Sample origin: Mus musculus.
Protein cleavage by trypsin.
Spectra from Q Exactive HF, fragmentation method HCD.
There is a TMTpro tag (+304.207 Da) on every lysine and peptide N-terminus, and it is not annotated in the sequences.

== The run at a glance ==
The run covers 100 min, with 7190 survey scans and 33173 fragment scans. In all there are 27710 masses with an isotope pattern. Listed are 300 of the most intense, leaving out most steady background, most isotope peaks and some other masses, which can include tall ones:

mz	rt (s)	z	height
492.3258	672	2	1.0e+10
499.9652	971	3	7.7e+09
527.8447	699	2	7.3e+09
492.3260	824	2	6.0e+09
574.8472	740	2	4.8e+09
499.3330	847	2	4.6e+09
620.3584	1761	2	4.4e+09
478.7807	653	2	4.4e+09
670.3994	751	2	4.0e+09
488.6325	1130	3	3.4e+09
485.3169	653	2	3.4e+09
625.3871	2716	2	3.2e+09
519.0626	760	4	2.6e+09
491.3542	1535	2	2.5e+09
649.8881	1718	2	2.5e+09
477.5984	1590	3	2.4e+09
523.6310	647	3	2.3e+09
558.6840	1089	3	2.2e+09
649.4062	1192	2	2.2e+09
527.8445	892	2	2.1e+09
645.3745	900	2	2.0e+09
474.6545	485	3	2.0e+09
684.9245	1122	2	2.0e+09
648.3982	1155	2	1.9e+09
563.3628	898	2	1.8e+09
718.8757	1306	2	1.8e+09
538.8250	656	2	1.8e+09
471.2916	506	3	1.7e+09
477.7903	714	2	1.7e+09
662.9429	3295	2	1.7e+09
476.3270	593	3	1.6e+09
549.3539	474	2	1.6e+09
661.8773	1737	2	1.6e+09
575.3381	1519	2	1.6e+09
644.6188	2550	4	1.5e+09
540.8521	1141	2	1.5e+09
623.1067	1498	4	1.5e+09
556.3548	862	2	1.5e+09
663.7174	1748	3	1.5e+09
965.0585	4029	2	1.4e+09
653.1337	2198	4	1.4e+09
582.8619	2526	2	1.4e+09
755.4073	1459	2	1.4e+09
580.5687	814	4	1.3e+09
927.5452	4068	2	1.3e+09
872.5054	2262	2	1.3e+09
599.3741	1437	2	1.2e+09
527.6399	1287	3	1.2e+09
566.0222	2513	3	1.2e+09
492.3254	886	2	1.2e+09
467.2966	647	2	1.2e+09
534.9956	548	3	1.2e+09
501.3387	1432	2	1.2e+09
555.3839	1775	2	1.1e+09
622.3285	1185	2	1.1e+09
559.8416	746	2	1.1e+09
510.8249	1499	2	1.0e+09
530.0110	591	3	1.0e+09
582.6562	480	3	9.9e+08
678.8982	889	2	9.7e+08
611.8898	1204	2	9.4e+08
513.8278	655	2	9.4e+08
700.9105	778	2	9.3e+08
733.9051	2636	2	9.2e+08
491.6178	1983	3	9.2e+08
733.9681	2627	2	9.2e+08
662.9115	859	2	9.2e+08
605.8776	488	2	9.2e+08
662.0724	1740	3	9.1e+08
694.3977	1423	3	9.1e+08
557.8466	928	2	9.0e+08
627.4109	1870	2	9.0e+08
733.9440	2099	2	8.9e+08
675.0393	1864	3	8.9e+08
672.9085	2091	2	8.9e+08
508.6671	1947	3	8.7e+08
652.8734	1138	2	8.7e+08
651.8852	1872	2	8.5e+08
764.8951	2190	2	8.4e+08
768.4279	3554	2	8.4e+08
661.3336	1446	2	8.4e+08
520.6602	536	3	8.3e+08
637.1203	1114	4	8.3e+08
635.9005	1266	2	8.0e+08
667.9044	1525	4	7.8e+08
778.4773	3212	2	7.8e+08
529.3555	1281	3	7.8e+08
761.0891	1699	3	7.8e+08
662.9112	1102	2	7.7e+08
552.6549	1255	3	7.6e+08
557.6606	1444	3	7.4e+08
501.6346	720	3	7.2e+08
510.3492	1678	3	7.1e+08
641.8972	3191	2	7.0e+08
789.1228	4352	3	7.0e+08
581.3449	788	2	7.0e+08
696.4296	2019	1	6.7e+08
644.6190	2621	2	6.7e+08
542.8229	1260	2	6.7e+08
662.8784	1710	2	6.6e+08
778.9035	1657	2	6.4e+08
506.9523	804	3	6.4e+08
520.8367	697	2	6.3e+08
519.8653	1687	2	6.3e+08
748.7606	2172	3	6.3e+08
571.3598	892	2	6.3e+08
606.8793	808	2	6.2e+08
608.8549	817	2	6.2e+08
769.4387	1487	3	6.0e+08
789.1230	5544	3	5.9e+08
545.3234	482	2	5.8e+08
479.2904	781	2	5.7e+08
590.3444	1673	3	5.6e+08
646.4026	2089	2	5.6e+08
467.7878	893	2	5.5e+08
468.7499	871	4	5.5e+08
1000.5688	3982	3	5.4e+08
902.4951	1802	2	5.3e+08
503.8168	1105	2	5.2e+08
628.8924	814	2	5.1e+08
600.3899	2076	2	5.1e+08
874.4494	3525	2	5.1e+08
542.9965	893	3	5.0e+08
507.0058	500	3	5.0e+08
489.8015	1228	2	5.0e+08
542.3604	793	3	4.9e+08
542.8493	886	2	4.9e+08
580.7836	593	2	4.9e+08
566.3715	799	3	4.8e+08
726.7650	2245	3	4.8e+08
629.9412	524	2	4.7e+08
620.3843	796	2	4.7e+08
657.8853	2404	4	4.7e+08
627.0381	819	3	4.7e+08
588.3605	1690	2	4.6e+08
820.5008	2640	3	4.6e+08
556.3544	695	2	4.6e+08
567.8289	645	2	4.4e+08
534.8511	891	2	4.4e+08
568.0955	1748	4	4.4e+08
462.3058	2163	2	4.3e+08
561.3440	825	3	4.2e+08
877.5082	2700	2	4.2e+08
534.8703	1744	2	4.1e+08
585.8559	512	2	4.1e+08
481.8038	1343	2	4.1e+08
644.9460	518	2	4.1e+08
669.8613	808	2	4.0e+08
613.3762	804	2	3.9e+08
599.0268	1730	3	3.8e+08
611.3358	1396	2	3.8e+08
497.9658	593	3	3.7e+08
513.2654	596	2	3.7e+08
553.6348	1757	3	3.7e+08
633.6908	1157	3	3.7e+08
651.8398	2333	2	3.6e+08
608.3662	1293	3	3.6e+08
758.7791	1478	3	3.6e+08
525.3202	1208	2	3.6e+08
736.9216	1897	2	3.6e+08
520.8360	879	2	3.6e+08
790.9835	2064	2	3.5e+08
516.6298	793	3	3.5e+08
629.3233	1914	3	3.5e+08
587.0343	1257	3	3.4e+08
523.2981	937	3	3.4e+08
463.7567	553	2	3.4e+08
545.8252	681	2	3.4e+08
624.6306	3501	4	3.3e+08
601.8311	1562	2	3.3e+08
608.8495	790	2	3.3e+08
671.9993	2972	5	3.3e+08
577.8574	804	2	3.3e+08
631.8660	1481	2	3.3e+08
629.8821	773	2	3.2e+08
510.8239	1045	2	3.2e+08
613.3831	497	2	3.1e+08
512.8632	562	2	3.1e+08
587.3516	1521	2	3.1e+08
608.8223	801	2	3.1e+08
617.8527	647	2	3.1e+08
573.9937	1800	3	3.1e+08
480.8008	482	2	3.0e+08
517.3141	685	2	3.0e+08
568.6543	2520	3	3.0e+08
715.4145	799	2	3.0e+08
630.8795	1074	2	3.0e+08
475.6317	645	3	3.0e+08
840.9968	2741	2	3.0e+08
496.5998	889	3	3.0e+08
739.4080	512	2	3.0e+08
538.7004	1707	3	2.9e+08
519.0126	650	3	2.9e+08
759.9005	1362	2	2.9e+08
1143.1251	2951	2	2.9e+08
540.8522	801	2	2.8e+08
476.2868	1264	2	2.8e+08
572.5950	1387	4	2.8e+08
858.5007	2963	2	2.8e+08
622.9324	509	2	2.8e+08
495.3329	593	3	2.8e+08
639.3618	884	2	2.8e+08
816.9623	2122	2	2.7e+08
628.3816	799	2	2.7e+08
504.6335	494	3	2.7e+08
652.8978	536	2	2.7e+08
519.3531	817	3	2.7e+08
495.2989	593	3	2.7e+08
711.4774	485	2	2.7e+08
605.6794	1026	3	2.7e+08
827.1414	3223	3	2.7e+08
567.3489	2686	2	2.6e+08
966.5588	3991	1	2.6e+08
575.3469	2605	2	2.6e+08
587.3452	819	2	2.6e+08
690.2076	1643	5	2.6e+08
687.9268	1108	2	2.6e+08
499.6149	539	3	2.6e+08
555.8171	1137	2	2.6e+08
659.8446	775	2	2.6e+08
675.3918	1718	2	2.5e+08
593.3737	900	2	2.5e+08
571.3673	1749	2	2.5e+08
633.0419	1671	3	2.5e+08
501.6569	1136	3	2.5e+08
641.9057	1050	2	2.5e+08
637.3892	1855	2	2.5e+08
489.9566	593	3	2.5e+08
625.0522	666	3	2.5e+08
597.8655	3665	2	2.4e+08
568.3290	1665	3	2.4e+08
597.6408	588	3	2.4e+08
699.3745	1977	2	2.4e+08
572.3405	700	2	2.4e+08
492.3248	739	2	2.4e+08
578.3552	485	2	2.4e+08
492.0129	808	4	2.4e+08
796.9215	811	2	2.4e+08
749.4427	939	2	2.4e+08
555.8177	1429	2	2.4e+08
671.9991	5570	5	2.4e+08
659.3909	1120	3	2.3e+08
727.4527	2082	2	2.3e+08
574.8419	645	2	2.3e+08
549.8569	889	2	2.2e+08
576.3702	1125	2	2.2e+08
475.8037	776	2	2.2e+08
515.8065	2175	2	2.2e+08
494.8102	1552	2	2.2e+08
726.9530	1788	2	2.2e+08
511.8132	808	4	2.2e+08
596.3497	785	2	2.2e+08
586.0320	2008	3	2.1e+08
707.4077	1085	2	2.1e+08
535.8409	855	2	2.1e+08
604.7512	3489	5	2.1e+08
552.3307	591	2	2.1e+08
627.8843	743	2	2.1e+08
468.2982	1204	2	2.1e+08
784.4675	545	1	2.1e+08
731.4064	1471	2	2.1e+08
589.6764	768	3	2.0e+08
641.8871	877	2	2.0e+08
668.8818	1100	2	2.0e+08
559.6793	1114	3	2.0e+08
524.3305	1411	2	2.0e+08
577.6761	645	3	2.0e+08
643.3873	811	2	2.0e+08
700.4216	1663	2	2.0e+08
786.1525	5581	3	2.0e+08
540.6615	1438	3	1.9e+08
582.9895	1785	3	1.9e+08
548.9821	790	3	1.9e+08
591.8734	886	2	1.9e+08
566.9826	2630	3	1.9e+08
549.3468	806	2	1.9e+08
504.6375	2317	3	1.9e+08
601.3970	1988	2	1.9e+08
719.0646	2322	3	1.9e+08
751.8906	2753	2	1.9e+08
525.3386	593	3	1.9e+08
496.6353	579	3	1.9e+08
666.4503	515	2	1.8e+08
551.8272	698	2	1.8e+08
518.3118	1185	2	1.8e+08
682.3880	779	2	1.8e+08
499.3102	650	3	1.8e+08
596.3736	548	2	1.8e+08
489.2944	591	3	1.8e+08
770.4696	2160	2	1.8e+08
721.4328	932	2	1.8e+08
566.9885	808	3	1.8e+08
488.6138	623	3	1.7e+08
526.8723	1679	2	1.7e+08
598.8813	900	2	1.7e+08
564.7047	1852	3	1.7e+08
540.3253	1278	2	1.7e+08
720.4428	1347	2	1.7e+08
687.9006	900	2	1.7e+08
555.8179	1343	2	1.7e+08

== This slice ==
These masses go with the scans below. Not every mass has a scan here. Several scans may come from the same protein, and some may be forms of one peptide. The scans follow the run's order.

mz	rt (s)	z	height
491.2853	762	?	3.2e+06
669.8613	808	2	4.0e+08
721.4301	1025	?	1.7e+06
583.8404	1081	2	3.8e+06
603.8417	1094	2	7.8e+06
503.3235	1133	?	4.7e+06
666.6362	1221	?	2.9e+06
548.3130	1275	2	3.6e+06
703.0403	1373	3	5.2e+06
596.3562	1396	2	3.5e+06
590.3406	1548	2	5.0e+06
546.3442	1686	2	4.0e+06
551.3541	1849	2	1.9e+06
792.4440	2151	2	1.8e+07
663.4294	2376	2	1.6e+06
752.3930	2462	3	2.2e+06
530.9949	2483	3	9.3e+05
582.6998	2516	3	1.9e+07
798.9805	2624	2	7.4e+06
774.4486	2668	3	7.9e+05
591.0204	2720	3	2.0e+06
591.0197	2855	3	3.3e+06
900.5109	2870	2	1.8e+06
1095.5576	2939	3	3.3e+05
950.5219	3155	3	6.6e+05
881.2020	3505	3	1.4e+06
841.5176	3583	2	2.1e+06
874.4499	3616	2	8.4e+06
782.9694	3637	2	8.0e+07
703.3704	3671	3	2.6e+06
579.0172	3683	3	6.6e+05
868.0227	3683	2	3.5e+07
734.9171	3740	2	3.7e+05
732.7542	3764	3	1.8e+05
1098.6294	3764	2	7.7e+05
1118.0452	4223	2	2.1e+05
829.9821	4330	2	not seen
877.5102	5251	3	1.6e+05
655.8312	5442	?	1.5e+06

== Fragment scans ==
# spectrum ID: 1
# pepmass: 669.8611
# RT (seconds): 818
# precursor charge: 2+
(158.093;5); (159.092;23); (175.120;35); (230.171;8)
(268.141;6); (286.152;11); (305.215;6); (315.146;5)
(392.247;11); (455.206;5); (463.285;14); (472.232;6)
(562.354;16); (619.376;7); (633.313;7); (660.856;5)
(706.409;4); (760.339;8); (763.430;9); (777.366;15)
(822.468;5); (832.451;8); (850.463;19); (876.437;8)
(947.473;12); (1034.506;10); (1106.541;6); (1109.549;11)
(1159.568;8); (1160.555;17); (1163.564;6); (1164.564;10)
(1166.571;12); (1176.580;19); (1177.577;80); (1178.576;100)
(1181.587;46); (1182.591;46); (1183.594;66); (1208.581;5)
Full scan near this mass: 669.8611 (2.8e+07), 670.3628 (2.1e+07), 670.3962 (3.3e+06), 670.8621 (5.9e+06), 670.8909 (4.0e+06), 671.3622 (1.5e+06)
Explained peaks: y1 175.12, y5 633.31, y7 777.37, y8 876.44, y9 947.47, b1 392.25, b2 463.29, b3 562.35, b4 619.38, b5 706.41, b6 763.43, b7 850.46, y1-NH3 158.09, y2-NH3 286.15, y3-NH3 472.23, y7-NH3 760.34, b7-H2O 832.45, a7 822.47, parent-H2O 2+ 660.86, Imm-W 159.09, whole tag 305.22
ID: SAVGSGSWQR
Certainty: 99%
Protein: Myomesin 2 (Myom2, Q14BI5)

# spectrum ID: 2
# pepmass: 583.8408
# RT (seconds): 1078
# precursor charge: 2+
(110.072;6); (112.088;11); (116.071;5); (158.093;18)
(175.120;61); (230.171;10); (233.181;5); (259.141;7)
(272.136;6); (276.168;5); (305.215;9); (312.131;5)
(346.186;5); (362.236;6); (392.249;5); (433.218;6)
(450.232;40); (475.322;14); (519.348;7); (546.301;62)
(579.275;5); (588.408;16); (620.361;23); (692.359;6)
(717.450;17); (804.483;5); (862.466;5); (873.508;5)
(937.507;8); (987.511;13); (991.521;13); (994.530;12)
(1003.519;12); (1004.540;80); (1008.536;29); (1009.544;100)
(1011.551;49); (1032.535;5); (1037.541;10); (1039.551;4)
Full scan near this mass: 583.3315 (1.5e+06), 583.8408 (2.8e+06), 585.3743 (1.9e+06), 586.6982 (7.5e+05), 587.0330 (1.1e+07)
Explained peaks: y1 175.12, y2 276.17, y4 450.23, y5 579.28, y6 692.36, b1 362.24, b2 475.32, b3 588.41, b4 717.45, b5 804.48, y1-NH3 158.09, y2-NH3 259.14, b6-H2O 873.51, Imm-R-NH3 112.09, whole tag 305.22
ID: GLLESSTR
Certainty: 99%
Protein: Transmembrane protein 163 (Tmem163, Q8C996)

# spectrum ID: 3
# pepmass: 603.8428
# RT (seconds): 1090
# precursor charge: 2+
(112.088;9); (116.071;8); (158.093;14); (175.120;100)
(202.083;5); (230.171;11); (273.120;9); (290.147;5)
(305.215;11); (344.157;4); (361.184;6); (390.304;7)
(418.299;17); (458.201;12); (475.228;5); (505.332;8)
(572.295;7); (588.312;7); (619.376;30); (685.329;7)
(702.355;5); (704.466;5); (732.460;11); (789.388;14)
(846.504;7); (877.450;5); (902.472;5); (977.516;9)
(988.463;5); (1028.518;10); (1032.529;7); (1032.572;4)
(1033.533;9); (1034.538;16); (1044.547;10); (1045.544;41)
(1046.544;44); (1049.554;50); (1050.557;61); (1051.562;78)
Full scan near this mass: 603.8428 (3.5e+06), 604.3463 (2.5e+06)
Explained peaks: y1 175.12, y2 290.15, y3 361.18, y4 475.23, y5 588.31, y6 702.36, y7 789.39, b1 418.30, b2 505.33, b3 619.38, b4 732.46, b5 846.50, b7 1032.57, y1-NH3 158.09, y2-NH3 273.12, y3-NH3 344.16, y4-NH3 458.20, y6-NH3 685.33, a1 390.30, a4 704.47, int. SN 202.08, Imm-R-NH3 112.09, whole tag 305.22
ID: LSNLNADR
Certainty: 99%
Protein: Leucine-rich repeat-containing protein 1 (Lrrc1, Q80VQ1)

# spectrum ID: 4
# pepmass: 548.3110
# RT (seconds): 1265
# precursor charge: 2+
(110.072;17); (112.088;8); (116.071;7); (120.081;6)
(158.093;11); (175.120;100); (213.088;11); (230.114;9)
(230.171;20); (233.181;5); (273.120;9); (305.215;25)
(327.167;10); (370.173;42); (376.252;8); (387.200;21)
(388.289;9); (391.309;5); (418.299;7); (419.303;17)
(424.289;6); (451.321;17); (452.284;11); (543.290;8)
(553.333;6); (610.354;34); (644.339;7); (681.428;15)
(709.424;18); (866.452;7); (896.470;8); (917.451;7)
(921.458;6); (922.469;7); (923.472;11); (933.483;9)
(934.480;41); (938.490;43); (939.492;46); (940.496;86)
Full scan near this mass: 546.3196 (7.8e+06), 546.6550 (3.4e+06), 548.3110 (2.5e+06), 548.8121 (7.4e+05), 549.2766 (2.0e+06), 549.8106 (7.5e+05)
Explained peaks: y1 175.12, y3 387.20, y5 543.29, y6 644.34, b1 452.28, b2 553.33, b3 610.35, b4 709.42, y1-NH3 158.09, y2-NH3 273.12, y3-NH3 370.17, a1 424.29, a4 681.43, Imm-R-NH3 112.09, Imm-F 120.08, whole tag 305.22
ID: FTGVPDR
Certainty: 99%
Protein: Matrix metalloproteinase-19 (Mmp19, Q9JHI0)

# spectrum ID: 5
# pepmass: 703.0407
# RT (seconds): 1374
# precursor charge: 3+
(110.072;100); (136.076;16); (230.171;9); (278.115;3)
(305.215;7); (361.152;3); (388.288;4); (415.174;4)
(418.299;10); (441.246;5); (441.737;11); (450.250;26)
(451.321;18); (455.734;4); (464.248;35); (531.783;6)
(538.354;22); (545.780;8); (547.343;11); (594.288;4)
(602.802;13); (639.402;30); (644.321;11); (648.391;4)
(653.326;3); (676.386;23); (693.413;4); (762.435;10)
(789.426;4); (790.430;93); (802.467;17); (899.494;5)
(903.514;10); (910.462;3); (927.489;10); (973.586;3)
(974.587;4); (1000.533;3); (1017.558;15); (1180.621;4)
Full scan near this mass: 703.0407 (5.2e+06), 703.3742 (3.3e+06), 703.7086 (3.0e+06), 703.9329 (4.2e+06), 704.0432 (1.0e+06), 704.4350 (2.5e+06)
Explained peaks: y1 451.32, y2 538.35, y3 639.40, y4 802.47, y5 903.51, y6 1017.56, y7 1180.62, b1 418.30, b2 547.34, b3 676.39, b4 790.43, b5 927.49, b5 2+ 464.25, b6 2+ 545.78, b7 2+ 602.80, b8 2+ 653.33, y6-NH3 1000.53, b5-NH3 910.46, b5-NH3 2+ 455.73, b7-NH3 2+ 594.29, b8-H2O 2+ 644.32, a3 648.39, a4 762.44, a5 899.49, int. YN 278.12, int. NHY 415.17, Imm-H 110.07, Imm-Y 136.08, whole tag 305.22
ID: LEENHYNTYTSK
Certainty: 99%
Protein: Fibroblast growth factor 1 (Fgf1, P61148)

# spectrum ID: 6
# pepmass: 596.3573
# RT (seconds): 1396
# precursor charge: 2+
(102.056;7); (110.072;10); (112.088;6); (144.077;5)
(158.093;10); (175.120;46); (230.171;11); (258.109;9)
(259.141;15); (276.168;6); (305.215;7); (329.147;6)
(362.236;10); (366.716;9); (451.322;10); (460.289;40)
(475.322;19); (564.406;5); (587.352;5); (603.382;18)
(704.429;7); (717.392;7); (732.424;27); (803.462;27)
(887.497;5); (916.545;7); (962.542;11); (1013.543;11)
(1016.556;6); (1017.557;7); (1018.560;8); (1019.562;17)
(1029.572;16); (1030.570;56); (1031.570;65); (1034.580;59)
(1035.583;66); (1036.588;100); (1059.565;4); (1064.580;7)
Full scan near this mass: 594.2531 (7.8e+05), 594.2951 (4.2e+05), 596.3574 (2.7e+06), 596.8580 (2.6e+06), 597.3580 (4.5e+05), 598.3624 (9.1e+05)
Explained peaks: y1 175.12, y2 276.17, y4 460.29, y6 717.39, b1 362.24, b2 475.32, b3 603.38, b4 732.42, b5 803.46, b6 916.55, y1-NH3 158.09, y2-NH3 259.14, a4 704.43, parent-H2O 2+ 587.35, int. QEA 329.15, Imm-E 102.06, Imm-R-NH3 112.09, whole tag 305.22
ID: GIQEALTR
Certainty: 99%
Protein: Zinc finger CCCH-type with G patch domain-containing protein (Zgpat, Q8VDM1)

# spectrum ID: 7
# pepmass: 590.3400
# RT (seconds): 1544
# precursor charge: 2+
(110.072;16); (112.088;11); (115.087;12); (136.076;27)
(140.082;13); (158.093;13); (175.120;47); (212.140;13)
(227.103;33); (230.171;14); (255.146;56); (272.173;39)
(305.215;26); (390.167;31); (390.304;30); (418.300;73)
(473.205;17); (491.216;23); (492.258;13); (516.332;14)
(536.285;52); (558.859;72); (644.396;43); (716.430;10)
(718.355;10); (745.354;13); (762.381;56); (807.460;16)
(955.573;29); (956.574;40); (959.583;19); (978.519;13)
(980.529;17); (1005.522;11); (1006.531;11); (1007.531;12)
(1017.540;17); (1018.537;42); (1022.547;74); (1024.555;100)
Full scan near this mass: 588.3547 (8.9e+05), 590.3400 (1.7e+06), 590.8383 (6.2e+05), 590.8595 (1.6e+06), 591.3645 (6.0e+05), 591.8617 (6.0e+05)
Explained peaks: y1 175.12, y2 272.17, y4 536.29, y6 762.38, b1 418.30, b3 644.40, b4 807.46, y1-NH3 158.09, y2-NH3 255.15, y6-NH3 745.35, a1 390.30, int. PEY 390.17, int. PEYT 491.22, Imm-R-NH3 112.09, Imm-Y 136.08, whole tag 305.22
ID: LPEYTPR
Certainty: 99%
Protein: Protein RCC2 (Rcc2, Q8BK67)

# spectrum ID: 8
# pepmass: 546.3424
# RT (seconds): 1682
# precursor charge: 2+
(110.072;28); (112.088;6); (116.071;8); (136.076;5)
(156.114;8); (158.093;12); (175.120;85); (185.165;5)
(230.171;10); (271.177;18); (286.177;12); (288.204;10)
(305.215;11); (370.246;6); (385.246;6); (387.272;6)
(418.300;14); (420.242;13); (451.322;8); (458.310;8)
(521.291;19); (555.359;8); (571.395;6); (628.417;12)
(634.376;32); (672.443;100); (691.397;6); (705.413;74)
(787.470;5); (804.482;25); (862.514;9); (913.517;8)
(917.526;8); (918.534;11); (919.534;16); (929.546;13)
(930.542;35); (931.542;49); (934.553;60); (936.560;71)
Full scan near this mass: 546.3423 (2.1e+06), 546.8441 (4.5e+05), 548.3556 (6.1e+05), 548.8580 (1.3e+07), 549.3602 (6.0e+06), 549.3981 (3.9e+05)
Explained peaks: y1 175.12, y2 288.20, y3 387.27, y4 458.31, y5 571.40, y6 672.44, b1 420.24, b2 521.29, b3 634.38, b4 705.41, b5 804.48, y1-NH3 158.09, y2-NH3 271.18, y3-NH3 370.25, int. TLA 286.18, int. TLAV 385.25, Imm-R-NH3 112.09, whole tag 305.22
ID: DTLAVIR
Certainty: 99%
Protein: Membrane-associated guanylate kinase, WW and PDZ domain-containing protein 3 (Magi3, Q9EQJ9) (or a close relative)

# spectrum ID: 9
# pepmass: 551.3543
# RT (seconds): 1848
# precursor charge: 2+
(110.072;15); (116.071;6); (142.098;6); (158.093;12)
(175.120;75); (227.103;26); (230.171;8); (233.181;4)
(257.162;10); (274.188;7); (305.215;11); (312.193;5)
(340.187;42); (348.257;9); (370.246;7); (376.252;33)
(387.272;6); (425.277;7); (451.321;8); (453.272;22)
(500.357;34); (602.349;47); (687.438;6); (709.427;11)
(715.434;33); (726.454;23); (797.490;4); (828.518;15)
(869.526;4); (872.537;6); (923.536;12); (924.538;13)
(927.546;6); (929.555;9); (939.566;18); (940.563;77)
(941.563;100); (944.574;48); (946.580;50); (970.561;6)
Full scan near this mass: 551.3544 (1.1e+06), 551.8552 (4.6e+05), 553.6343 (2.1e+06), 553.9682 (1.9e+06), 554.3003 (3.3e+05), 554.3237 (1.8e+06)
Explained peaks: y1 175.12, y2 274.19, y3 387.27, y4 500.36, y6 726.45, b1 376.25, b3 602.35, b4 715.43, b5 828.52, y1-NH3 158.09, y2-NH3 257.16, y3-NH3 370.25, y6-NH3 709.43, a1 348.26, a4 687.44, int. PEI 340.19, int. PEIL 453.27, whole tag 305.22
ID: APEILVR
Certainty: 99%
Protein: Myomesin 2 (Myom2, Q14BI5)

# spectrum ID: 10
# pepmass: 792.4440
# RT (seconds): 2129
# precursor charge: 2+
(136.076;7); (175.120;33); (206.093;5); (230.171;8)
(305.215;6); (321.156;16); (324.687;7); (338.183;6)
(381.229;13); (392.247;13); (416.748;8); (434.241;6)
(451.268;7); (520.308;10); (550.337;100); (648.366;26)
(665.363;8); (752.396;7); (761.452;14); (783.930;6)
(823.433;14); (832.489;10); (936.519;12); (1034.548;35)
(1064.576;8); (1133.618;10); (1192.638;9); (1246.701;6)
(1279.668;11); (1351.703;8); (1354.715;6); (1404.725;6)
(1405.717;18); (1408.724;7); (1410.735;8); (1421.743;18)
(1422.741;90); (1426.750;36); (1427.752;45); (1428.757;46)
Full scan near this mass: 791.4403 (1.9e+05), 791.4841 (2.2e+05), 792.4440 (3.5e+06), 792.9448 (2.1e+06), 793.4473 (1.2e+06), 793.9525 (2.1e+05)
Explained peaks: y1 175.12, y2 338.18, y3 451.27, y4 550.34, y5 665.36, y6 752.40, y7 823.43, y8 936.52, y9 1064.58, y10 1192.64, b1 392.25, b2 520.31, b3 648.37, b4 761.45, b5 832.49, b7 1034.55, b8 1133.62, b9 1246.70, y2-NH3 321.16, y3-NH3 434.24, parent-NH3 2+ 783.93, Imm-Y 136.08, whole tag 305.22
ID: SQQLASDVLYR
Certainty: 99%
Protein: Nebulin-related-anchoring protein (Nrap, Q80XB4)

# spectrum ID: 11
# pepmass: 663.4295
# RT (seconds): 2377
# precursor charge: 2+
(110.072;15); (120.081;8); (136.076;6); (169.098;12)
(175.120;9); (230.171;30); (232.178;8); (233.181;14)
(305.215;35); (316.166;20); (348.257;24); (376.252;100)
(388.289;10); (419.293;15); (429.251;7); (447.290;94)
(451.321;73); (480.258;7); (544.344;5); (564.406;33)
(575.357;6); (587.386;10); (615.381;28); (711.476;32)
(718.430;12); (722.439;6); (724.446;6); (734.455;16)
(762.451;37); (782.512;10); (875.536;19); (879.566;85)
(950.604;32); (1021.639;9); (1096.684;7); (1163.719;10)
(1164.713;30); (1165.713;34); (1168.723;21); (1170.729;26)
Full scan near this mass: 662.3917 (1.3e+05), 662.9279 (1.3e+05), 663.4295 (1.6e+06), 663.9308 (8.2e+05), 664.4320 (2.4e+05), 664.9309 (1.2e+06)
Explained peaks: y1 451.32, y2 564.41, y3 711.48, y4 782.51, y5 879.57, y6 950.60, b1 376.25, b2 447.29, b3 544.34, b4 615.38, b5 762.45, b6 875.54, a1 348.26, a2 419.29, a4 587.39, a5 734.46, int. AP 169.10, int. PAF 316.17, int. PAFL 429.25, Imm-F 120.08, whole tag 305.22
ID: AAPAFLK
Certainty: 99%
Protein: Dystrobrevin alpha (Dtna, Q9D2N4)

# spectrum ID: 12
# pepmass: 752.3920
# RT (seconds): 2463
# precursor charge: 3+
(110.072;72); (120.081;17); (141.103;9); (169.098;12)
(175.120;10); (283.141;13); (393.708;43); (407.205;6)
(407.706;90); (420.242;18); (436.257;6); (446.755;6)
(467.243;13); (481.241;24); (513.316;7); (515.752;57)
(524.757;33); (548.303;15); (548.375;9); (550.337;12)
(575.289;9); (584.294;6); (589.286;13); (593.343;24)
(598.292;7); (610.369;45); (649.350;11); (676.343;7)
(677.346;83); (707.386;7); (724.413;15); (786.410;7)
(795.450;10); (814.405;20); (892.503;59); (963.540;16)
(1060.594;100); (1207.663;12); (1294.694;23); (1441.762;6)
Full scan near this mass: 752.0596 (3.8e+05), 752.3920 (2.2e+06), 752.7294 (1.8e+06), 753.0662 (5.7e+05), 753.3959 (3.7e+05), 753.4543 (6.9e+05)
Explained peaks: y1 175.12, y4 513.32, y5 610.37, y6 724.41, y7 795.45, y8 892.50, y8 2+ 446.76, y9 963.54, y10 1060.59, y11 1207.66, y12 1294.69, y13 1441.76, b1 420.24, b2 548.30, b3 677.35, b4 814.41, b4 2+ 407.71, b5 2+ 481.24, b6 2+ 524.76, b7 2+ 598.29, y5-NH3 593.34, y6-NH3 707.39, b6-H2O 2+ 515.75, b7-H2O 2+ 589.29, a3 649.35, a4 786.41, int. PA-CO 141.10, int. PA 169.10, int. PAN 283.14, int. PPLQ 436.26, Imm-H 110.07, Imm-F 120.08
ID: DQEHFSFPAPANPPLQR
Certainty: 99%
Protein: Serine/threonine-protein kinase A-Raf (Araf, P04627)

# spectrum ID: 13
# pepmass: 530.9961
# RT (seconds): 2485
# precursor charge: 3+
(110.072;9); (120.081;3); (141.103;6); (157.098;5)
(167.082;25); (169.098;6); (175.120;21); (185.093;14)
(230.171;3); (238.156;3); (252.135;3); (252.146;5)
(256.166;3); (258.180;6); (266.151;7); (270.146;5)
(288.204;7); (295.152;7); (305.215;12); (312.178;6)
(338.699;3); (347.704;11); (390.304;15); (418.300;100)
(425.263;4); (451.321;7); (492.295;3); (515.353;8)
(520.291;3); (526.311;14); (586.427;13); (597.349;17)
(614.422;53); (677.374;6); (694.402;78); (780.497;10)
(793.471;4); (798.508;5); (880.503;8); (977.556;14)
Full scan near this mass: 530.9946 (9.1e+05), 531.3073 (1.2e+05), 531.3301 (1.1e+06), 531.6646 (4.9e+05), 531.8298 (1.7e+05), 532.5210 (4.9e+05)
Explained peaks: y1 175.12, y2 312.18, y3 425.26, y4 526.31, y5 597.35, y6 694.40, y6 2+ 347.70, y7 793.47, y8 880.50, y9 977.56, b1 418.30, b2 515.35, b3 614.42, b5 798.51, y2-NH3 295.15, y6-NH3 677.37, y6-H2O 2+ 338.70, b5-H2O 780.50, a1 390.30, a3 586.43, int. PA-CO 141.10, int. PS-CO 157.10, int. PS-H2O 167.08, int. PA 169.10, int. PS 185.09, int. PAT-H2O 252.14, int. PAT 270.15, int. PATIH 520.29, Imm-H 110.07, whole tag 305.22
ID: LPVPSVPATIHR
Certainty: 99%
Protein: Carnitine O-palmitoyltransferase 1, muscle isoform (Cpt1b, Q924X2)

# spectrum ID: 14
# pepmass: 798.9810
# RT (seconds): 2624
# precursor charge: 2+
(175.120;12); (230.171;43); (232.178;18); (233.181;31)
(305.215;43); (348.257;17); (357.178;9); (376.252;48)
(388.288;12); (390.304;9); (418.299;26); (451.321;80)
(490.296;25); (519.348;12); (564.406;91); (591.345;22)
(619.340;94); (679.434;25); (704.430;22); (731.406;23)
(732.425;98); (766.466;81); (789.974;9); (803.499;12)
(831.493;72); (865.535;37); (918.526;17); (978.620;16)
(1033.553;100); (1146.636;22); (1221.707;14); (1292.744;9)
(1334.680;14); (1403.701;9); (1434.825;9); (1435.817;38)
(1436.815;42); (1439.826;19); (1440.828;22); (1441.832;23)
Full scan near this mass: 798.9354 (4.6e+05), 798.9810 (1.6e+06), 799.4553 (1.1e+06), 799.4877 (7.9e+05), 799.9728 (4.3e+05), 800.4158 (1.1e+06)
Explained peaks: y1 451.32, y2 564.41, y3 679.43, y4 766.47, y5 865.54, y6 978.62, y8 1221.71, b1 376.25, b2 490.30, b3 619.34, b4 732.43, b5 831.49, b6 918.53, b7 1033.55, b8 1146.64, a1 348.26, a3 591.35, a4 704.43, a5 803.50, parent-H2O 2+ 789.97, int. NEL 357.18, whole tag 305.22
ID: ANELVSDIK
Certainty: 99%
Protein: Nebulin-related-anchoring protein (Nrap, Q80XB4)

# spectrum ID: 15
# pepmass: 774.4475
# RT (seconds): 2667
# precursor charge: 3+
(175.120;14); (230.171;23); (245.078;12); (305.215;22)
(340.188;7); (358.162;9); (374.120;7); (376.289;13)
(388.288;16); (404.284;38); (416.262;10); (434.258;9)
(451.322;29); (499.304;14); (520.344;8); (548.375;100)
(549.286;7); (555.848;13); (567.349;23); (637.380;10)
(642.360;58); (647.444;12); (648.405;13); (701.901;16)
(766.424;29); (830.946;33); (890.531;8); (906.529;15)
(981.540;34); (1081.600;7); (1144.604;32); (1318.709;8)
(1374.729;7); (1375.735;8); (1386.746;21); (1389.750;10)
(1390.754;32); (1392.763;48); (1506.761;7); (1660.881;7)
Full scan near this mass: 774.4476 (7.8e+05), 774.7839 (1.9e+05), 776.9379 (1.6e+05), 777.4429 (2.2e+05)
Explained peaks: y1 451.32, y2 548.38, b1 434.26, b3 2+ 499.30, b4 2+ 555.85, b5 2+ 637.38, b6 2+ 701.90, b7 2+ 766.42, b8 1660.88, b8 2+ 830.95, int. EIP 340.19, whole tag 305.22
ID: EKMLYEEEIPK
Certainty: 99%
Protein: Protein phosphatase 1 regulatory subunit 12B (Ppp1r12b, Q8BG95)

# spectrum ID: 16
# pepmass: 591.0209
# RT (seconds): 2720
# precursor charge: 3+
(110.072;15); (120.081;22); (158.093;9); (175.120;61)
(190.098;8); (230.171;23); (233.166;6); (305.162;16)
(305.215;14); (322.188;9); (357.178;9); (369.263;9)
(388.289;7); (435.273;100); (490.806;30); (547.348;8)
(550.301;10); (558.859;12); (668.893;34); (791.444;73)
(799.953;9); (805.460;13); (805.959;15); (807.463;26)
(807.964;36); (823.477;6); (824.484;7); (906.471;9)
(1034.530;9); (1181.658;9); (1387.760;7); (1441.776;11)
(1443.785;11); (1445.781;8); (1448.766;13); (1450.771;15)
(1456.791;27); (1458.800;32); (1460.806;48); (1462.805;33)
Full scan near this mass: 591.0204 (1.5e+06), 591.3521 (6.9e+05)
Explained peaks: y1 175.12, y2 322.19, y3 435.27, y4 550.30, y6 791.44, y7 906.47, y8 1034.53, b1 2+ 369.26, b3 2+ 490.81, b4 2+ 547.35, b6 2+ 668.89, y1-NH3 158.09, y2-NH3 305.16, int. QDL 357.18, Imm-F 120.08, whole tag 305.22
ID: KQDLQDLFR
Certainty: 99%
Protein: Carnitine O-palmitoyltransferase 1, muscle isoform (Cpt1b, Q924X2)

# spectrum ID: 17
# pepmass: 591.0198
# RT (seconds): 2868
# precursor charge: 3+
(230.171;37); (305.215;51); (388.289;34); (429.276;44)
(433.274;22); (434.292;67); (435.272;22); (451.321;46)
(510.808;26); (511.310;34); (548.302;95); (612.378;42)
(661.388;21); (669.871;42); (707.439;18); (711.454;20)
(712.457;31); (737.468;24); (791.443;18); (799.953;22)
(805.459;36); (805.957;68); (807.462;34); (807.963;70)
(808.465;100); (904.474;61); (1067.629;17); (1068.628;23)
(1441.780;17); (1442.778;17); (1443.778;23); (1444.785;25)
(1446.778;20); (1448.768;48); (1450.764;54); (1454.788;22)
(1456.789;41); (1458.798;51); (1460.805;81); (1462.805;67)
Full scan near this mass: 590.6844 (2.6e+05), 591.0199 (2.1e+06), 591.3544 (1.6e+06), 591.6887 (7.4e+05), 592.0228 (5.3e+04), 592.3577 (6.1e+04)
Explained peaks: y1 451.32, y4 2+ 434.29, y7 2+ 612.38, b1 433.27, b2 548.30, b3 661.39, b5 904.47, y3-NH3 737.47, whole tag 305.22
ID: QDLQDLFRK
Certainty: 99%
Protein: Carnitine O-palmitoyltransferase 1, muscle isoform (Cpt1b, Q924X2)

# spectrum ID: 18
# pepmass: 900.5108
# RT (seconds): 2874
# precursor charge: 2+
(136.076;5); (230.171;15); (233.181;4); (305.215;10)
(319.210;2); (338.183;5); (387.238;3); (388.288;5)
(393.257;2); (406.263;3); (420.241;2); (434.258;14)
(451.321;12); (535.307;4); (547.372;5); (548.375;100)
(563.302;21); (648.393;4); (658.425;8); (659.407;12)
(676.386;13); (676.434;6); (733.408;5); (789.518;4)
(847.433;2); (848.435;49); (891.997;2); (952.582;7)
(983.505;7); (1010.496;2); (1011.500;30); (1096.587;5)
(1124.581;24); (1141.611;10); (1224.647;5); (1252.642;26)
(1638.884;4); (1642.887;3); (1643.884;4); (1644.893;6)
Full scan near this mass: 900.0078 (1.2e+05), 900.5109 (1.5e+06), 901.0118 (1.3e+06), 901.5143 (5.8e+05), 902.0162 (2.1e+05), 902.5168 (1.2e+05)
Explained peaks: y1 451.32, y2 548.38, y3 676.43, y4 789.52, y5 952.58, b1 434.26, b2 563.30, b3 676.39, b4 733.41, b5 848.44, b6 1011.50, b7 1124.58, b8 1252.64, y3-H2O 658.43, y3-NH3 659.41, a1 406.26, a2 535.31, a3 648.39, a6 983.51, a7 1096.59, a8 1224.65, parent-NH3 2+ 892.00, Imm-Y 136.08, whole tag 305.22
ID: EELGDYLQPK
Certainty: 99%
Protein: Large ribosomal subunit protein mL46 (Mrpl46, Q9EQI8)

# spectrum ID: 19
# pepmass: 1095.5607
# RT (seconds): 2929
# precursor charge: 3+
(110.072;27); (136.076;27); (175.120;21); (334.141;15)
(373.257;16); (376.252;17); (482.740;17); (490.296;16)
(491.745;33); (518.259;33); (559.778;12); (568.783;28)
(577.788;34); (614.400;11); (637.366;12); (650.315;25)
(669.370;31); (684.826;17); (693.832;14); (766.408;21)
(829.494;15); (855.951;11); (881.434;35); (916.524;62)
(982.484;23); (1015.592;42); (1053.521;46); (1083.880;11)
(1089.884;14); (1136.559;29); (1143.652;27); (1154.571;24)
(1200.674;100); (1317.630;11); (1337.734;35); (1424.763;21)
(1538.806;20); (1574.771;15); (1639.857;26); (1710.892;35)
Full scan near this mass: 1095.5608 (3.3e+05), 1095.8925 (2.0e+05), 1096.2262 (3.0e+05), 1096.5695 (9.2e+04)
Explained peaks: y1 175.12, y3 373.26, y6 614.40, y8 829.49, y9 916.52, y10 1015.59, y11 1143.65, y12 1200.67, y13 1337.73, y13 2+ 669.37, y14 1424.76, y15 1538.81, y16 1639.86, y17 1710.89, y17 2+ 855.95, b1 376.25, b2 490.30, b3 637.37, b4 766.41, b5 881.43, b6 982.48, b7 1053.52, b8 1154.57, b9 1317.63, b12 1574.77, b8-H2O 1136.56, parent-NH3 3+ 1089.88, Imm-H 110.07, Imm-Y 136.08
ID: ANFEDTATYSAVATNSHGQVSTNAAVVVR
Certainty: 99%
Protein: Myomesin 2 (Myom2, Q14BI5)

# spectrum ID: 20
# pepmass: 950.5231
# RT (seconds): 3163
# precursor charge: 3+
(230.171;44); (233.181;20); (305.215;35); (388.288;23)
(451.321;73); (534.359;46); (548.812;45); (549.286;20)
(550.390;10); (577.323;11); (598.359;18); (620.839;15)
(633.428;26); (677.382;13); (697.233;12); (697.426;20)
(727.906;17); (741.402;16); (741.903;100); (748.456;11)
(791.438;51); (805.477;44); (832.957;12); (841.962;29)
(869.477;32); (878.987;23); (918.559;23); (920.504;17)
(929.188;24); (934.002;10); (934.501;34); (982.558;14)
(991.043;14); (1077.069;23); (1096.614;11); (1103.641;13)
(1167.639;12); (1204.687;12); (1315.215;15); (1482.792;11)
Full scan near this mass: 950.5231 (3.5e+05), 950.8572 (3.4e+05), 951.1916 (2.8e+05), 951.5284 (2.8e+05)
Explained peaks: y1 451.32, y2 598.36, y3 697.43, y5 869.48, y6 982.56, y8 1167.64, b2 549.29, b4 1096.61, b4 2+ 548.81, b5 2+ 577.32, b6 2+ 620.84, b7 2+ 677.38, b8 1482.79, b8 2+ 741.90, b9 2+ 791.44, b10 2+ 841.96, b12 2+ 934.50, b13 2+ 991.04, b15 2+ 1077.07, y2-CH4SO 534.36, y3-CH4SO 633.43, y4-CH4SO 748.46, y5-CH4SO 805.48, y6-CH4SO 918.56, y8-CH4SO 1103.64, y9-CH4SO 1204.69, b10-H2O 2+ 832.96, parent-CH4SO 3+ 929.19, whole tag 305.22
ID: EDKDGSLEVTGQLGDVM(ox)K
Certainty: 99%
Protein: Lon protease homolog, mitochondrial (Lonp1, Q8CGK3)

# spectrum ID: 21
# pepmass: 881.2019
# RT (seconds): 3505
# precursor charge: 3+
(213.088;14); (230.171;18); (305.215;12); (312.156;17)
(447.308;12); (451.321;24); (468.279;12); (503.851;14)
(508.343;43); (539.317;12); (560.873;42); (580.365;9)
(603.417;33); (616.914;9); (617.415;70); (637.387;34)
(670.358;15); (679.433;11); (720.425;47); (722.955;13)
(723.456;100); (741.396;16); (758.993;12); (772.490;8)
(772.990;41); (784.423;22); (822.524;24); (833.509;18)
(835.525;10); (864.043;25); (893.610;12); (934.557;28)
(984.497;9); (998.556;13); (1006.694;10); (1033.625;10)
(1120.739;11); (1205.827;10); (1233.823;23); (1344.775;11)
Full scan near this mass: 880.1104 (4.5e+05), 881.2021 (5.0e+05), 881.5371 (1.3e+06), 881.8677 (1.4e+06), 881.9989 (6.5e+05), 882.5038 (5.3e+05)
Explained peaks: y1 451.32, y2 508.34, y3 637.39, y4 784.42, y6 998.56, b3 893.61, b3 2+ 447.31, b4 1006.69, b4 2+ 503.85, b6 1120.74, b6 2+ 560.87, b7 1233.82, b7 2+ 617.42, b9 2+ 723.46, b10 2+ 772.99, b11 2+ 822.52, y4-CH4SO 720.43, y5-CH4SO 833.51, y6-CH4SO 934.56, y7-CH4SO 1033.63, y10-CH4SO 1344.78, b12-H2O 2+ 864.04, a7 1205.83, int. PD 213.09, int. PDV 312.16, whole tag 305.22
ID: GKVIGGLPDVVTIM(ox)EGK
Certainty: 99%
Protein: Myomesin 2 (Myom2, Q14BI5)
Probable second peptide in the scan: YAMAWGVVEK, charge 2, m/z 881.50; its peaks: b2 539.32, y2 580.37, b3 670.36, y3 679.43, b4 741.40, y5 835.53, b6 984.50

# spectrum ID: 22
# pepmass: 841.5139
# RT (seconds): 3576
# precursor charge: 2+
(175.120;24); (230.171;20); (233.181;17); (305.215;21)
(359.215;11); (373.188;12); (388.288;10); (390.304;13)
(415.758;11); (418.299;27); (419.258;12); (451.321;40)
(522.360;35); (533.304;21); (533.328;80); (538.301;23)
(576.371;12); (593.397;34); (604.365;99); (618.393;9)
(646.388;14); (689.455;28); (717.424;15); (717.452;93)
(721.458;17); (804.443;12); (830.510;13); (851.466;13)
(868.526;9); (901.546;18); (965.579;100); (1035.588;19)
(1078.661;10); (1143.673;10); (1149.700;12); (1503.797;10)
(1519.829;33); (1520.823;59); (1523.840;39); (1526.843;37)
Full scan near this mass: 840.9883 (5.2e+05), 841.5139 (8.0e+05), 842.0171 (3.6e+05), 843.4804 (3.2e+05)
Explained peaks: y1 451.32, y2 522.36, y3 593.40, y4 721.46, y5 868.53, y6 965.58, y7 1078.66, y8 1149.70, b1 418.30, b2 533.33, b3 604.37, b4 717.45, a1 390.30, a3 576.37, a4 689.46, int. PFQ 373.19, whole tag 305.22
ID: LDALPFQAAK
Certainty: 99%
Protein: Nebulin-related-anchoring protein (Nrap, Q80XB4)
Probable second peptide in the scan: NNIALALEVTYR, charge 2, m/z 840.99; its peaks: y1 175.12, b2 533.30, y4 538.30, b3 646.39, b4 717.42, b5 830.51, y7 851.47, b6 901.55, y9 1035.59, b8 1143.67

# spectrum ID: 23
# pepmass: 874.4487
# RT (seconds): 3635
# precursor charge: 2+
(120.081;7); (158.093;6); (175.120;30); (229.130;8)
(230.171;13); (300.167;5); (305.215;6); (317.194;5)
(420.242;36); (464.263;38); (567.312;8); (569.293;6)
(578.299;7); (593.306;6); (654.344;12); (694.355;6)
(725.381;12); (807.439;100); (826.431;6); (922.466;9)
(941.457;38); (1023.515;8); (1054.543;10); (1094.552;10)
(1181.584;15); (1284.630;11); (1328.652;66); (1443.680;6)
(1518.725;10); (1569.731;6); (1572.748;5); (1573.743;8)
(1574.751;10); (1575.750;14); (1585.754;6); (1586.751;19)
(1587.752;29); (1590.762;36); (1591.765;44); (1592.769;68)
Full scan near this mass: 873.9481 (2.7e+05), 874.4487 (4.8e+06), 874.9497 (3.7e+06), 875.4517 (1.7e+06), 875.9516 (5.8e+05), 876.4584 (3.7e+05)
Explained peaks: y1 175.12, y3 317.19, y4 464.26, y5 593.31, y6 694.36, y7 807.44, y8 922.47, y9 1023.52, y10 1094.55, y11 1181.58, y12 1328.65, b1 420.24, b2 567.31, b3 654.34, b4 725.38, b5 826.43, b6 941.46, b7 1054.54, b9 1284.63, y1-NH3 158.09, y2-NH3 229.13, y3-NH3 300.17, Imm-F 120.08, whole tag 305.22
ID: DFSATDLTEFAAR
Certainty: 99%
Protein: 3-ketoacyl-CoA thiolase, mitochondrial (Acaa2, Q8BWT1)

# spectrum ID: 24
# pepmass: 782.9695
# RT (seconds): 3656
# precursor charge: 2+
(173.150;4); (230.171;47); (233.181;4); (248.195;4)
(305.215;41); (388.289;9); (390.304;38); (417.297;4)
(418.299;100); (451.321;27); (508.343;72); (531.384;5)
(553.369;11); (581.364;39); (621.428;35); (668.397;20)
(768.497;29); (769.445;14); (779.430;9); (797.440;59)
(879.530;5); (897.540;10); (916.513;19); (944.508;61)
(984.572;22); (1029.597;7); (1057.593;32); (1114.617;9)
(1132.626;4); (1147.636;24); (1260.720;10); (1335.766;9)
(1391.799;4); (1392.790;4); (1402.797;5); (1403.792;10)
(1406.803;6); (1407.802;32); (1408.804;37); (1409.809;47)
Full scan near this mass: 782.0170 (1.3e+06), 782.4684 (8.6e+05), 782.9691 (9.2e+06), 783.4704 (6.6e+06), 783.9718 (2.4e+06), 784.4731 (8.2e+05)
Explained peaks: y1 451.32, y2 508.34, y3 621.43, y4 768.50, y5 897.54, y6 984.57, y7 1147.64, b1 418.30, b2 581.36, b3 668.40, b4 797.44, b5 944.51, b6 1057.59, b7 1114.62, y5-H2O 879.53, b4-H2O 779.43, a1 390.30, a2 553.37, a4 769.45, a5 916.51, a6 1029.60, whole tag 305.22
ID: LYSEFLGK
Certainty: 99%
Protein: Glutathione S-transferase Mu 7 (Gstm7, Q80W21) (or a close relative)

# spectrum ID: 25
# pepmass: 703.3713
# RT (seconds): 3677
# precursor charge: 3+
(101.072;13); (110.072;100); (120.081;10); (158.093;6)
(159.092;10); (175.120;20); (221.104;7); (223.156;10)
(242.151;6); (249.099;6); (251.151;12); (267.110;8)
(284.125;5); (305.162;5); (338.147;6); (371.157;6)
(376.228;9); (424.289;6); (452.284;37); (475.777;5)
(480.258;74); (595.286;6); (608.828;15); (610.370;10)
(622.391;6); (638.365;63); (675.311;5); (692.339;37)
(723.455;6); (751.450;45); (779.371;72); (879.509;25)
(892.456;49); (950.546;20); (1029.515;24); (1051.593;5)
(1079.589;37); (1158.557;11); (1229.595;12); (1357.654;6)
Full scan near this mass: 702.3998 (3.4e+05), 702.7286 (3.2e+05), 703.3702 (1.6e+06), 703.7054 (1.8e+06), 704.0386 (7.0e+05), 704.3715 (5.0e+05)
Explained peaks: y1 175.12, y4 480.26, y5 595.29, y6 692.34, y7 779.37, y8 892.46, y9 1029.52, y10 1158.56, y11 1229.60, y12 1357.65, b1 452.28, b2 638.37, b3 751.45, b4 879.51, b5 950.55, b6 1079.59, b7 2+ 608.83, y1-NH3 158.09, y2-NH3 305.16, y6-NH3 675.31, a1 424.29, a2 610.37, a3 723.46, a6 1051.59, int. HL-CO 223.16, int. LQ 242.15, int. EH-H2O 249.10, int. HL 251.15, int. EH 267.11, int. PDA 284.13, int. AEH 338.15, int. SPDA 371.16, Imm-Q 101.07, Imm-H 110.07, Imm-F 120.08, Imm-W 159.09
ID: FWLQAEHLSPDASFR
Certainty: 99%
Protein: Myomesin 2 (Myom2, Q14BI5)

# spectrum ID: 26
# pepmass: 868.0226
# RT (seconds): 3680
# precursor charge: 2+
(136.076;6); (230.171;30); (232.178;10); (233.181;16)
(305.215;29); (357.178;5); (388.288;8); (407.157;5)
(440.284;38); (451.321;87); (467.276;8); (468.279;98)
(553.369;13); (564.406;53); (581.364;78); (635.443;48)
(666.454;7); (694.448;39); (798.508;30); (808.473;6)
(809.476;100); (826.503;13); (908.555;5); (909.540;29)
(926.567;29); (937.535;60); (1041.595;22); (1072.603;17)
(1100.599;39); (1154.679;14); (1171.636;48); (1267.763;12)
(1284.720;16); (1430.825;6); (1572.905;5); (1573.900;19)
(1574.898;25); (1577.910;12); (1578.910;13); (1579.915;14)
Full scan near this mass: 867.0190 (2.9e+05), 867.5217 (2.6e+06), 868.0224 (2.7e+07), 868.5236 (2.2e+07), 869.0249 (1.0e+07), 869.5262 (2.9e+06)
Explained peaks: y1 451.32, y2 564.41, y3 635.44, y4 798.51, y5 926.57, y6 1041.60, y7 1154.68, y8 1267.76, b1 468.28, b2 581.36, b3 694.45, b4 809.48, b5 937.54, b6 1100.60, b7 1171.64, b8 1284.72, y5-NH3 909.54, a1 440.28, a2 553.37, a3 666.45, a6 1072.60, int. LDQ 357.18, int. DQY 407.16, Imm-Y 136.08, whole tag 305.22
ID: YLLDQYALK
Certainty: 99%
Protein: Myomesin 2 (Myom2, Q14BI5)

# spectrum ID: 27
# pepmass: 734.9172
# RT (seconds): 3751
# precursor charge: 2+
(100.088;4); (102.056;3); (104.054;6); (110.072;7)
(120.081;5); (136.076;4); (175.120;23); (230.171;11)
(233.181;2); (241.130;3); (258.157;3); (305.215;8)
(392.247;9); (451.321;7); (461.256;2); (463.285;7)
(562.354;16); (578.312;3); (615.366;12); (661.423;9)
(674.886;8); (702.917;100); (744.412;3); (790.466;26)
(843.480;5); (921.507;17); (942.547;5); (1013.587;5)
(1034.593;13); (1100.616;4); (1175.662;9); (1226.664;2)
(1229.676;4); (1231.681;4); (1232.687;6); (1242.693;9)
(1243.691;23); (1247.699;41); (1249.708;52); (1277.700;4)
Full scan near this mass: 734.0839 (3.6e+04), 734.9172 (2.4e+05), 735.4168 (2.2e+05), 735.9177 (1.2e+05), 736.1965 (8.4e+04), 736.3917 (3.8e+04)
Explained peaks: y1 175.12, b1 392.25, b2 463.29, b3 562.35, b4 661.42, b5 790.47, b6 921.51, b7 1034.59, y2-CH4SO 258.16, y5-CH4SO 615.37, y6-CH4SO 744.41, y7-CH4SO 843.48, y8-CH4SO 942.55, y9-CH4SO 1013.59, parent-CH4SO 2+ 702.92, Imm-E 102.06, Imm-M 104.05, whole tag 305.22
ID: SAVVEMLIM(ox)R
Certainty: 99%
Protein: Scaffold protein ILK (Ilk, O55222)

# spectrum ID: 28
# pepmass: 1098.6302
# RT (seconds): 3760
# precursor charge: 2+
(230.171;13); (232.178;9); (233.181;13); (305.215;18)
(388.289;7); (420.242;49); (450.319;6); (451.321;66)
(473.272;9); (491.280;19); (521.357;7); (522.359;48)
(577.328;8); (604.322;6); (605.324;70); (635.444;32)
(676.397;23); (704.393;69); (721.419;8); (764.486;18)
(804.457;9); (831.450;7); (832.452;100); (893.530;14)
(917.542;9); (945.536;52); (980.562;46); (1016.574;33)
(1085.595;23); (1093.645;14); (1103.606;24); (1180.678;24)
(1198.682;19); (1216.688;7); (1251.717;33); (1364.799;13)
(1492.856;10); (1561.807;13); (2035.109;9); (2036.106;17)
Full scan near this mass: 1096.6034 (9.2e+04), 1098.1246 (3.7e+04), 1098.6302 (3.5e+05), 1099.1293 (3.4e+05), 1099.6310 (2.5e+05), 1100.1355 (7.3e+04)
Explained peaks: y1 451.32, y2 522.36, y3 635.44, y4 764.49, y5 893.53, y6 980.56, y7 1093.65, y8 1180.68, y9 1251.72, y10 1364.80, y11 1492.86, b1 420.24, b2 491.28, b3 605.32, b4 704.39, b5 832.45, b6 945.54, b7 1016.57, b8 1103.61, b9 1216.69, b12 1561.81, b2-H2O 473.27, b8-H2O 1085.60, b9-H2O 1198.68, a3 577.33, a4 676.40, a5 804.46, a6 917.54, whole tag 305.22
ID: DANVQIASISEELAK
Certainty: 99%
Protein: Trafficking kinesin-binding protein 1 (Trak1, Q6PD31)

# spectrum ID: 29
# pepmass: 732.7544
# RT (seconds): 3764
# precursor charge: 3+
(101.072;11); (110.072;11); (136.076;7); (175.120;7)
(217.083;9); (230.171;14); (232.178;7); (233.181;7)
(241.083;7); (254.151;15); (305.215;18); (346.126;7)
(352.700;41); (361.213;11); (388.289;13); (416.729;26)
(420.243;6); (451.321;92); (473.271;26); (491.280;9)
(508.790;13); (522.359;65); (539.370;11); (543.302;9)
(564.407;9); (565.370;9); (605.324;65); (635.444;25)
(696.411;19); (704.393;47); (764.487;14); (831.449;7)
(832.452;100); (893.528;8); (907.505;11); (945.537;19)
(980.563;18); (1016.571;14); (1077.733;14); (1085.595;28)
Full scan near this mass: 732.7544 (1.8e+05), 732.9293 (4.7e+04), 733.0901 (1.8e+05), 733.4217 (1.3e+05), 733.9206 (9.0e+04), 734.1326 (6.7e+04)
Same neutral mass as scan 28, at another charge and at about the same time. The peaks in common include scan 28's b6, b7, y1, y2, y3, y4, y5 and y6.
Explained peaks: y1 451.32, y2 522.36, y3 635.44, y4 764.49, y5 893.53, y6 980.56, b1 420.24, b2 491.28, b3 605.32, b4 704.39, b5 832.45, b6 945.54, b7 1016.57, b2-H2O 473.27, b8-H2O 1085.60, int. SE 217.08, int. SEE 346.13, Imm-Q 101.07, whole tag 305.22
ID: DANVQIASISEELAK
Certainty: 99%
Protein: Trafficking kinesin-binding protein 1 (Trak1, Q6PD31)

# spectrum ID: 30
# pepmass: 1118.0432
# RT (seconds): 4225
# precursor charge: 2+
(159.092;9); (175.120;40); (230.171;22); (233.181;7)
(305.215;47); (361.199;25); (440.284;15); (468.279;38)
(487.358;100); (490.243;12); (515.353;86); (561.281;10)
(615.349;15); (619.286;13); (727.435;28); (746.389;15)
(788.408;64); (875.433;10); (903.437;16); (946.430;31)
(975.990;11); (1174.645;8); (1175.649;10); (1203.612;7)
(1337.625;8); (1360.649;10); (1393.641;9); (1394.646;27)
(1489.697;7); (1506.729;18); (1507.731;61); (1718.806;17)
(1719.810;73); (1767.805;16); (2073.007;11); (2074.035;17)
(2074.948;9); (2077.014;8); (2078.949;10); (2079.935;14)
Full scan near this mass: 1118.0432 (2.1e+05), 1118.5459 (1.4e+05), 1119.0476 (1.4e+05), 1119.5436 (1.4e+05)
Explained peaks: y1 175.12, y3 490.24, y4 561.28, y6 788.41, y7 903.44, y11 1360.65, y12 1489.70, y14 1767.81, b1 468.28, b2 615.35, b3 746.39, b4 875.43, b7 1203.61, a1 440.28, Imm-W 159.09, whole tag 305.22
ID: YFMEQTVEDNLAWER
Certainty: 99%
Protein: Myomesin 2 (Myom2, Q14BI5)

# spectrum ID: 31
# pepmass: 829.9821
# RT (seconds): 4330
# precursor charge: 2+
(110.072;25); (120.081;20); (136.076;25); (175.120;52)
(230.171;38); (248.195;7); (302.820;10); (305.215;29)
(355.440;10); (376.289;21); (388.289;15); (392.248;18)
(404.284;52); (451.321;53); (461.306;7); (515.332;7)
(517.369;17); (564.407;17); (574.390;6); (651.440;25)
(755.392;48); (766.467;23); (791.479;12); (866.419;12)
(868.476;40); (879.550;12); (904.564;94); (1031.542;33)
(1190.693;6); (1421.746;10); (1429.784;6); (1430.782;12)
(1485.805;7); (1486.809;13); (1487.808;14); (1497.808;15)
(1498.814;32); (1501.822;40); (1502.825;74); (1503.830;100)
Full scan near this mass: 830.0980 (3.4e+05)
Explained peaks: y1 175.12, y4 515.33, y6 791.48, y7 904.56, b1 392.25, b4 755.39, b5 868.48, b6 1031.54, Imm-F 120.08, Imm-Y 136.08, whole tag 305.22
ID: SFTDLYIQVIR
Certainty: 99%
Protein: Atypical kinase COQ8A, mitochondrial (Coq8a, Q60936)

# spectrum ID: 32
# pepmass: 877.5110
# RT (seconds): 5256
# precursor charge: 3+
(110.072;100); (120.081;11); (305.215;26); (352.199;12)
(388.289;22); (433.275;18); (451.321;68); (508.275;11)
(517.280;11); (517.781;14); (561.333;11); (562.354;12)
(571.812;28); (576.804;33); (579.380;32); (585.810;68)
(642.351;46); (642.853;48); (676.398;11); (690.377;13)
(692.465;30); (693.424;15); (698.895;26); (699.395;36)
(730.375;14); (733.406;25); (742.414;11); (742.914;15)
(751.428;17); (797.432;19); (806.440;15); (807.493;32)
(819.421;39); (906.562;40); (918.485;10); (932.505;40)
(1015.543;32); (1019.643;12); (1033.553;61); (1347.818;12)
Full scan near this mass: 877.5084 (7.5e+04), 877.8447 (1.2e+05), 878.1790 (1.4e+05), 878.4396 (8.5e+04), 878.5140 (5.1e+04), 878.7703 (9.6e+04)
Explained peaks: y1 451.32, y2 579.38, y3 692.47, y4 807.49, y5 906.56, y6 1019.64, y9 1347.82, b1 433.28, b2 561.33, b3 690.38, b4 819.42, b5 932.51, b6 1033.55, b7 2+ 585.81, b8 2+ 642.35, b9 2+ 698.90, b10 2+ 742.41, b11 2+ 806.44, y2-NH3 562.35, b6-H2O 1015.54, b7-H2O 2+ 576.80, b10-H2O 2+ 733.41, b11-H2O 2+ 797.43, int. ITH 352.20, Imm-H 110.07, whole tag 305.22, b8 2+ isotope 642.85, b9 2+ isotope 699.40, b10 2+ isotope 742.91
ID: QQEEITHLLSQIVDLQK
Certainty: 99%
Protein: Trafficking kinesin-binding protein 1 (Trak1, Q6PD31)

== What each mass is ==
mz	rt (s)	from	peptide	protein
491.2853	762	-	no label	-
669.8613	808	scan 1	SAVGSGSWQR	Myom2
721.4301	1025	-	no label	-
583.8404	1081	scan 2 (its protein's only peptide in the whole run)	GLLESSTR	Tmem163 (rests on one peptide)
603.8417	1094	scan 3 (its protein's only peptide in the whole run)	LSNLNADR	Lrrc1 (rests on one peptide)
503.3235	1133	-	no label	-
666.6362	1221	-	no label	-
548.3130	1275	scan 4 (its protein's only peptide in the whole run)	FTGVPDR	Mmp19 (rests on one peptide)
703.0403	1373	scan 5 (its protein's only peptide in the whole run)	LEENHYNTYTSK	Fgf1 (rests on one peptide)
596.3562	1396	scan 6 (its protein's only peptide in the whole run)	GIQEALTR	Zgpat (rests on one peptide)
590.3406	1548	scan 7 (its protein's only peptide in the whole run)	LPEYTPR	Rcc2 (rests on one peptide)
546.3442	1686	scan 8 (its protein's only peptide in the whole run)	DTLAVIR	Magi3 (or a close relative) (rests on one peptide)
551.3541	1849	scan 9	APEILVR	Myom2
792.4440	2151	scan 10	SQQLASDVLYR	Nrap
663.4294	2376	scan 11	AAPAFLK	Dtna
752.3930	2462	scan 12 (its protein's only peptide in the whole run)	DQEHFSFPAPANPPLQR	Araf (rests on one peptide)
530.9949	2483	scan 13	LPVPSVPATIHR	Cpt1b
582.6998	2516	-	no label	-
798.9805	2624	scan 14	ANELVSDIK	Nrap
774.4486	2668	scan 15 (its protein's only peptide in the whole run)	EKMLYEEEIPK	Ppp1r12b (rests on one peptide)
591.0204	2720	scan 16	KQDLQDLFR	Cpt1b
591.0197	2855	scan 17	QDLQDLFRK	Cpt1b
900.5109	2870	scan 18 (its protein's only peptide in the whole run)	EELGDYLQPK	Mrpl46 (rests on one peptide)
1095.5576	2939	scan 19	ANFEDTATYSAVATNSHGQVSTNAAVVVR	Myom2
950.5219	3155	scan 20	EDKDGSLEVTGQLGDVM(ox)K	Lonp1
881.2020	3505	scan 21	GKVIGGLPDVVTIM(ox)EGK	Myom2
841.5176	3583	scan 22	LDALPFQAAK	Nrap
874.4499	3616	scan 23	DFSATDLTEFAAR	Acaa2
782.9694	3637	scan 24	LYSEFLGK	Gstm7 (or a close relative)
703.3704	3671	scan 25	FWLQAEHLSPDASFR	Myom2
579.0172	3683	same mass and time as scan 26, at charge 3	YLLDQYALK	Myom2
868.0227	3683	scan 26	YLLDQYALK	Myom2
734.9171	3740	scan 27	SAVVEMLIM(ox)R	Ilk
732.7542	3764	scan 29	DANVQIASISEELAK	Trak1
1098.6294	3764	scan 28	DANVQIASISEELAK	Trak1
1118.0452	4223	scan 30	YFMEQTVEDNLAWER	Myom2
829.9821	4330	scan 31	SFTDLYIQVIR	Coq8a
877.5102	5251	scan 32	QQEEITHLLSQIVDLQK	Trak1
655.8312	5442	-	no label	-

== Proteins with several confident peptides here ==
- Scans 1, 9, 19, 21, 25, 26 and 30: 7 peptides of Myomesin 2 (Myom2, Q14BI5). These scans cover residues 27-35, 129-143, 153-159, 219-247, 549-558, 1034-1048 and 1344-1360 of its 1463 residues.
- Scans 10, 14 and 22: 3 peptides of Nebulin-related-anchoring protein (Nrap, Q80XB4). These scans cover residues 322-330, 1042-1051 and 1612-1622 of its 1728 residues.
- Scans 13, 16 and 17: 3 peptides of Carnitine O-palmitoyltransferase 1, muscle isoform (Cpt1b, Q924X2). These scans cover residues 176-187 and 626-635 of its 772 residues.
- Scans 28, 29 and 32: 2 peptides of Trafficking kinesin-binding protein 1 (Trak1, Q6PD31). These scans cover residues 257-271 and 279-295 of its 939 residues.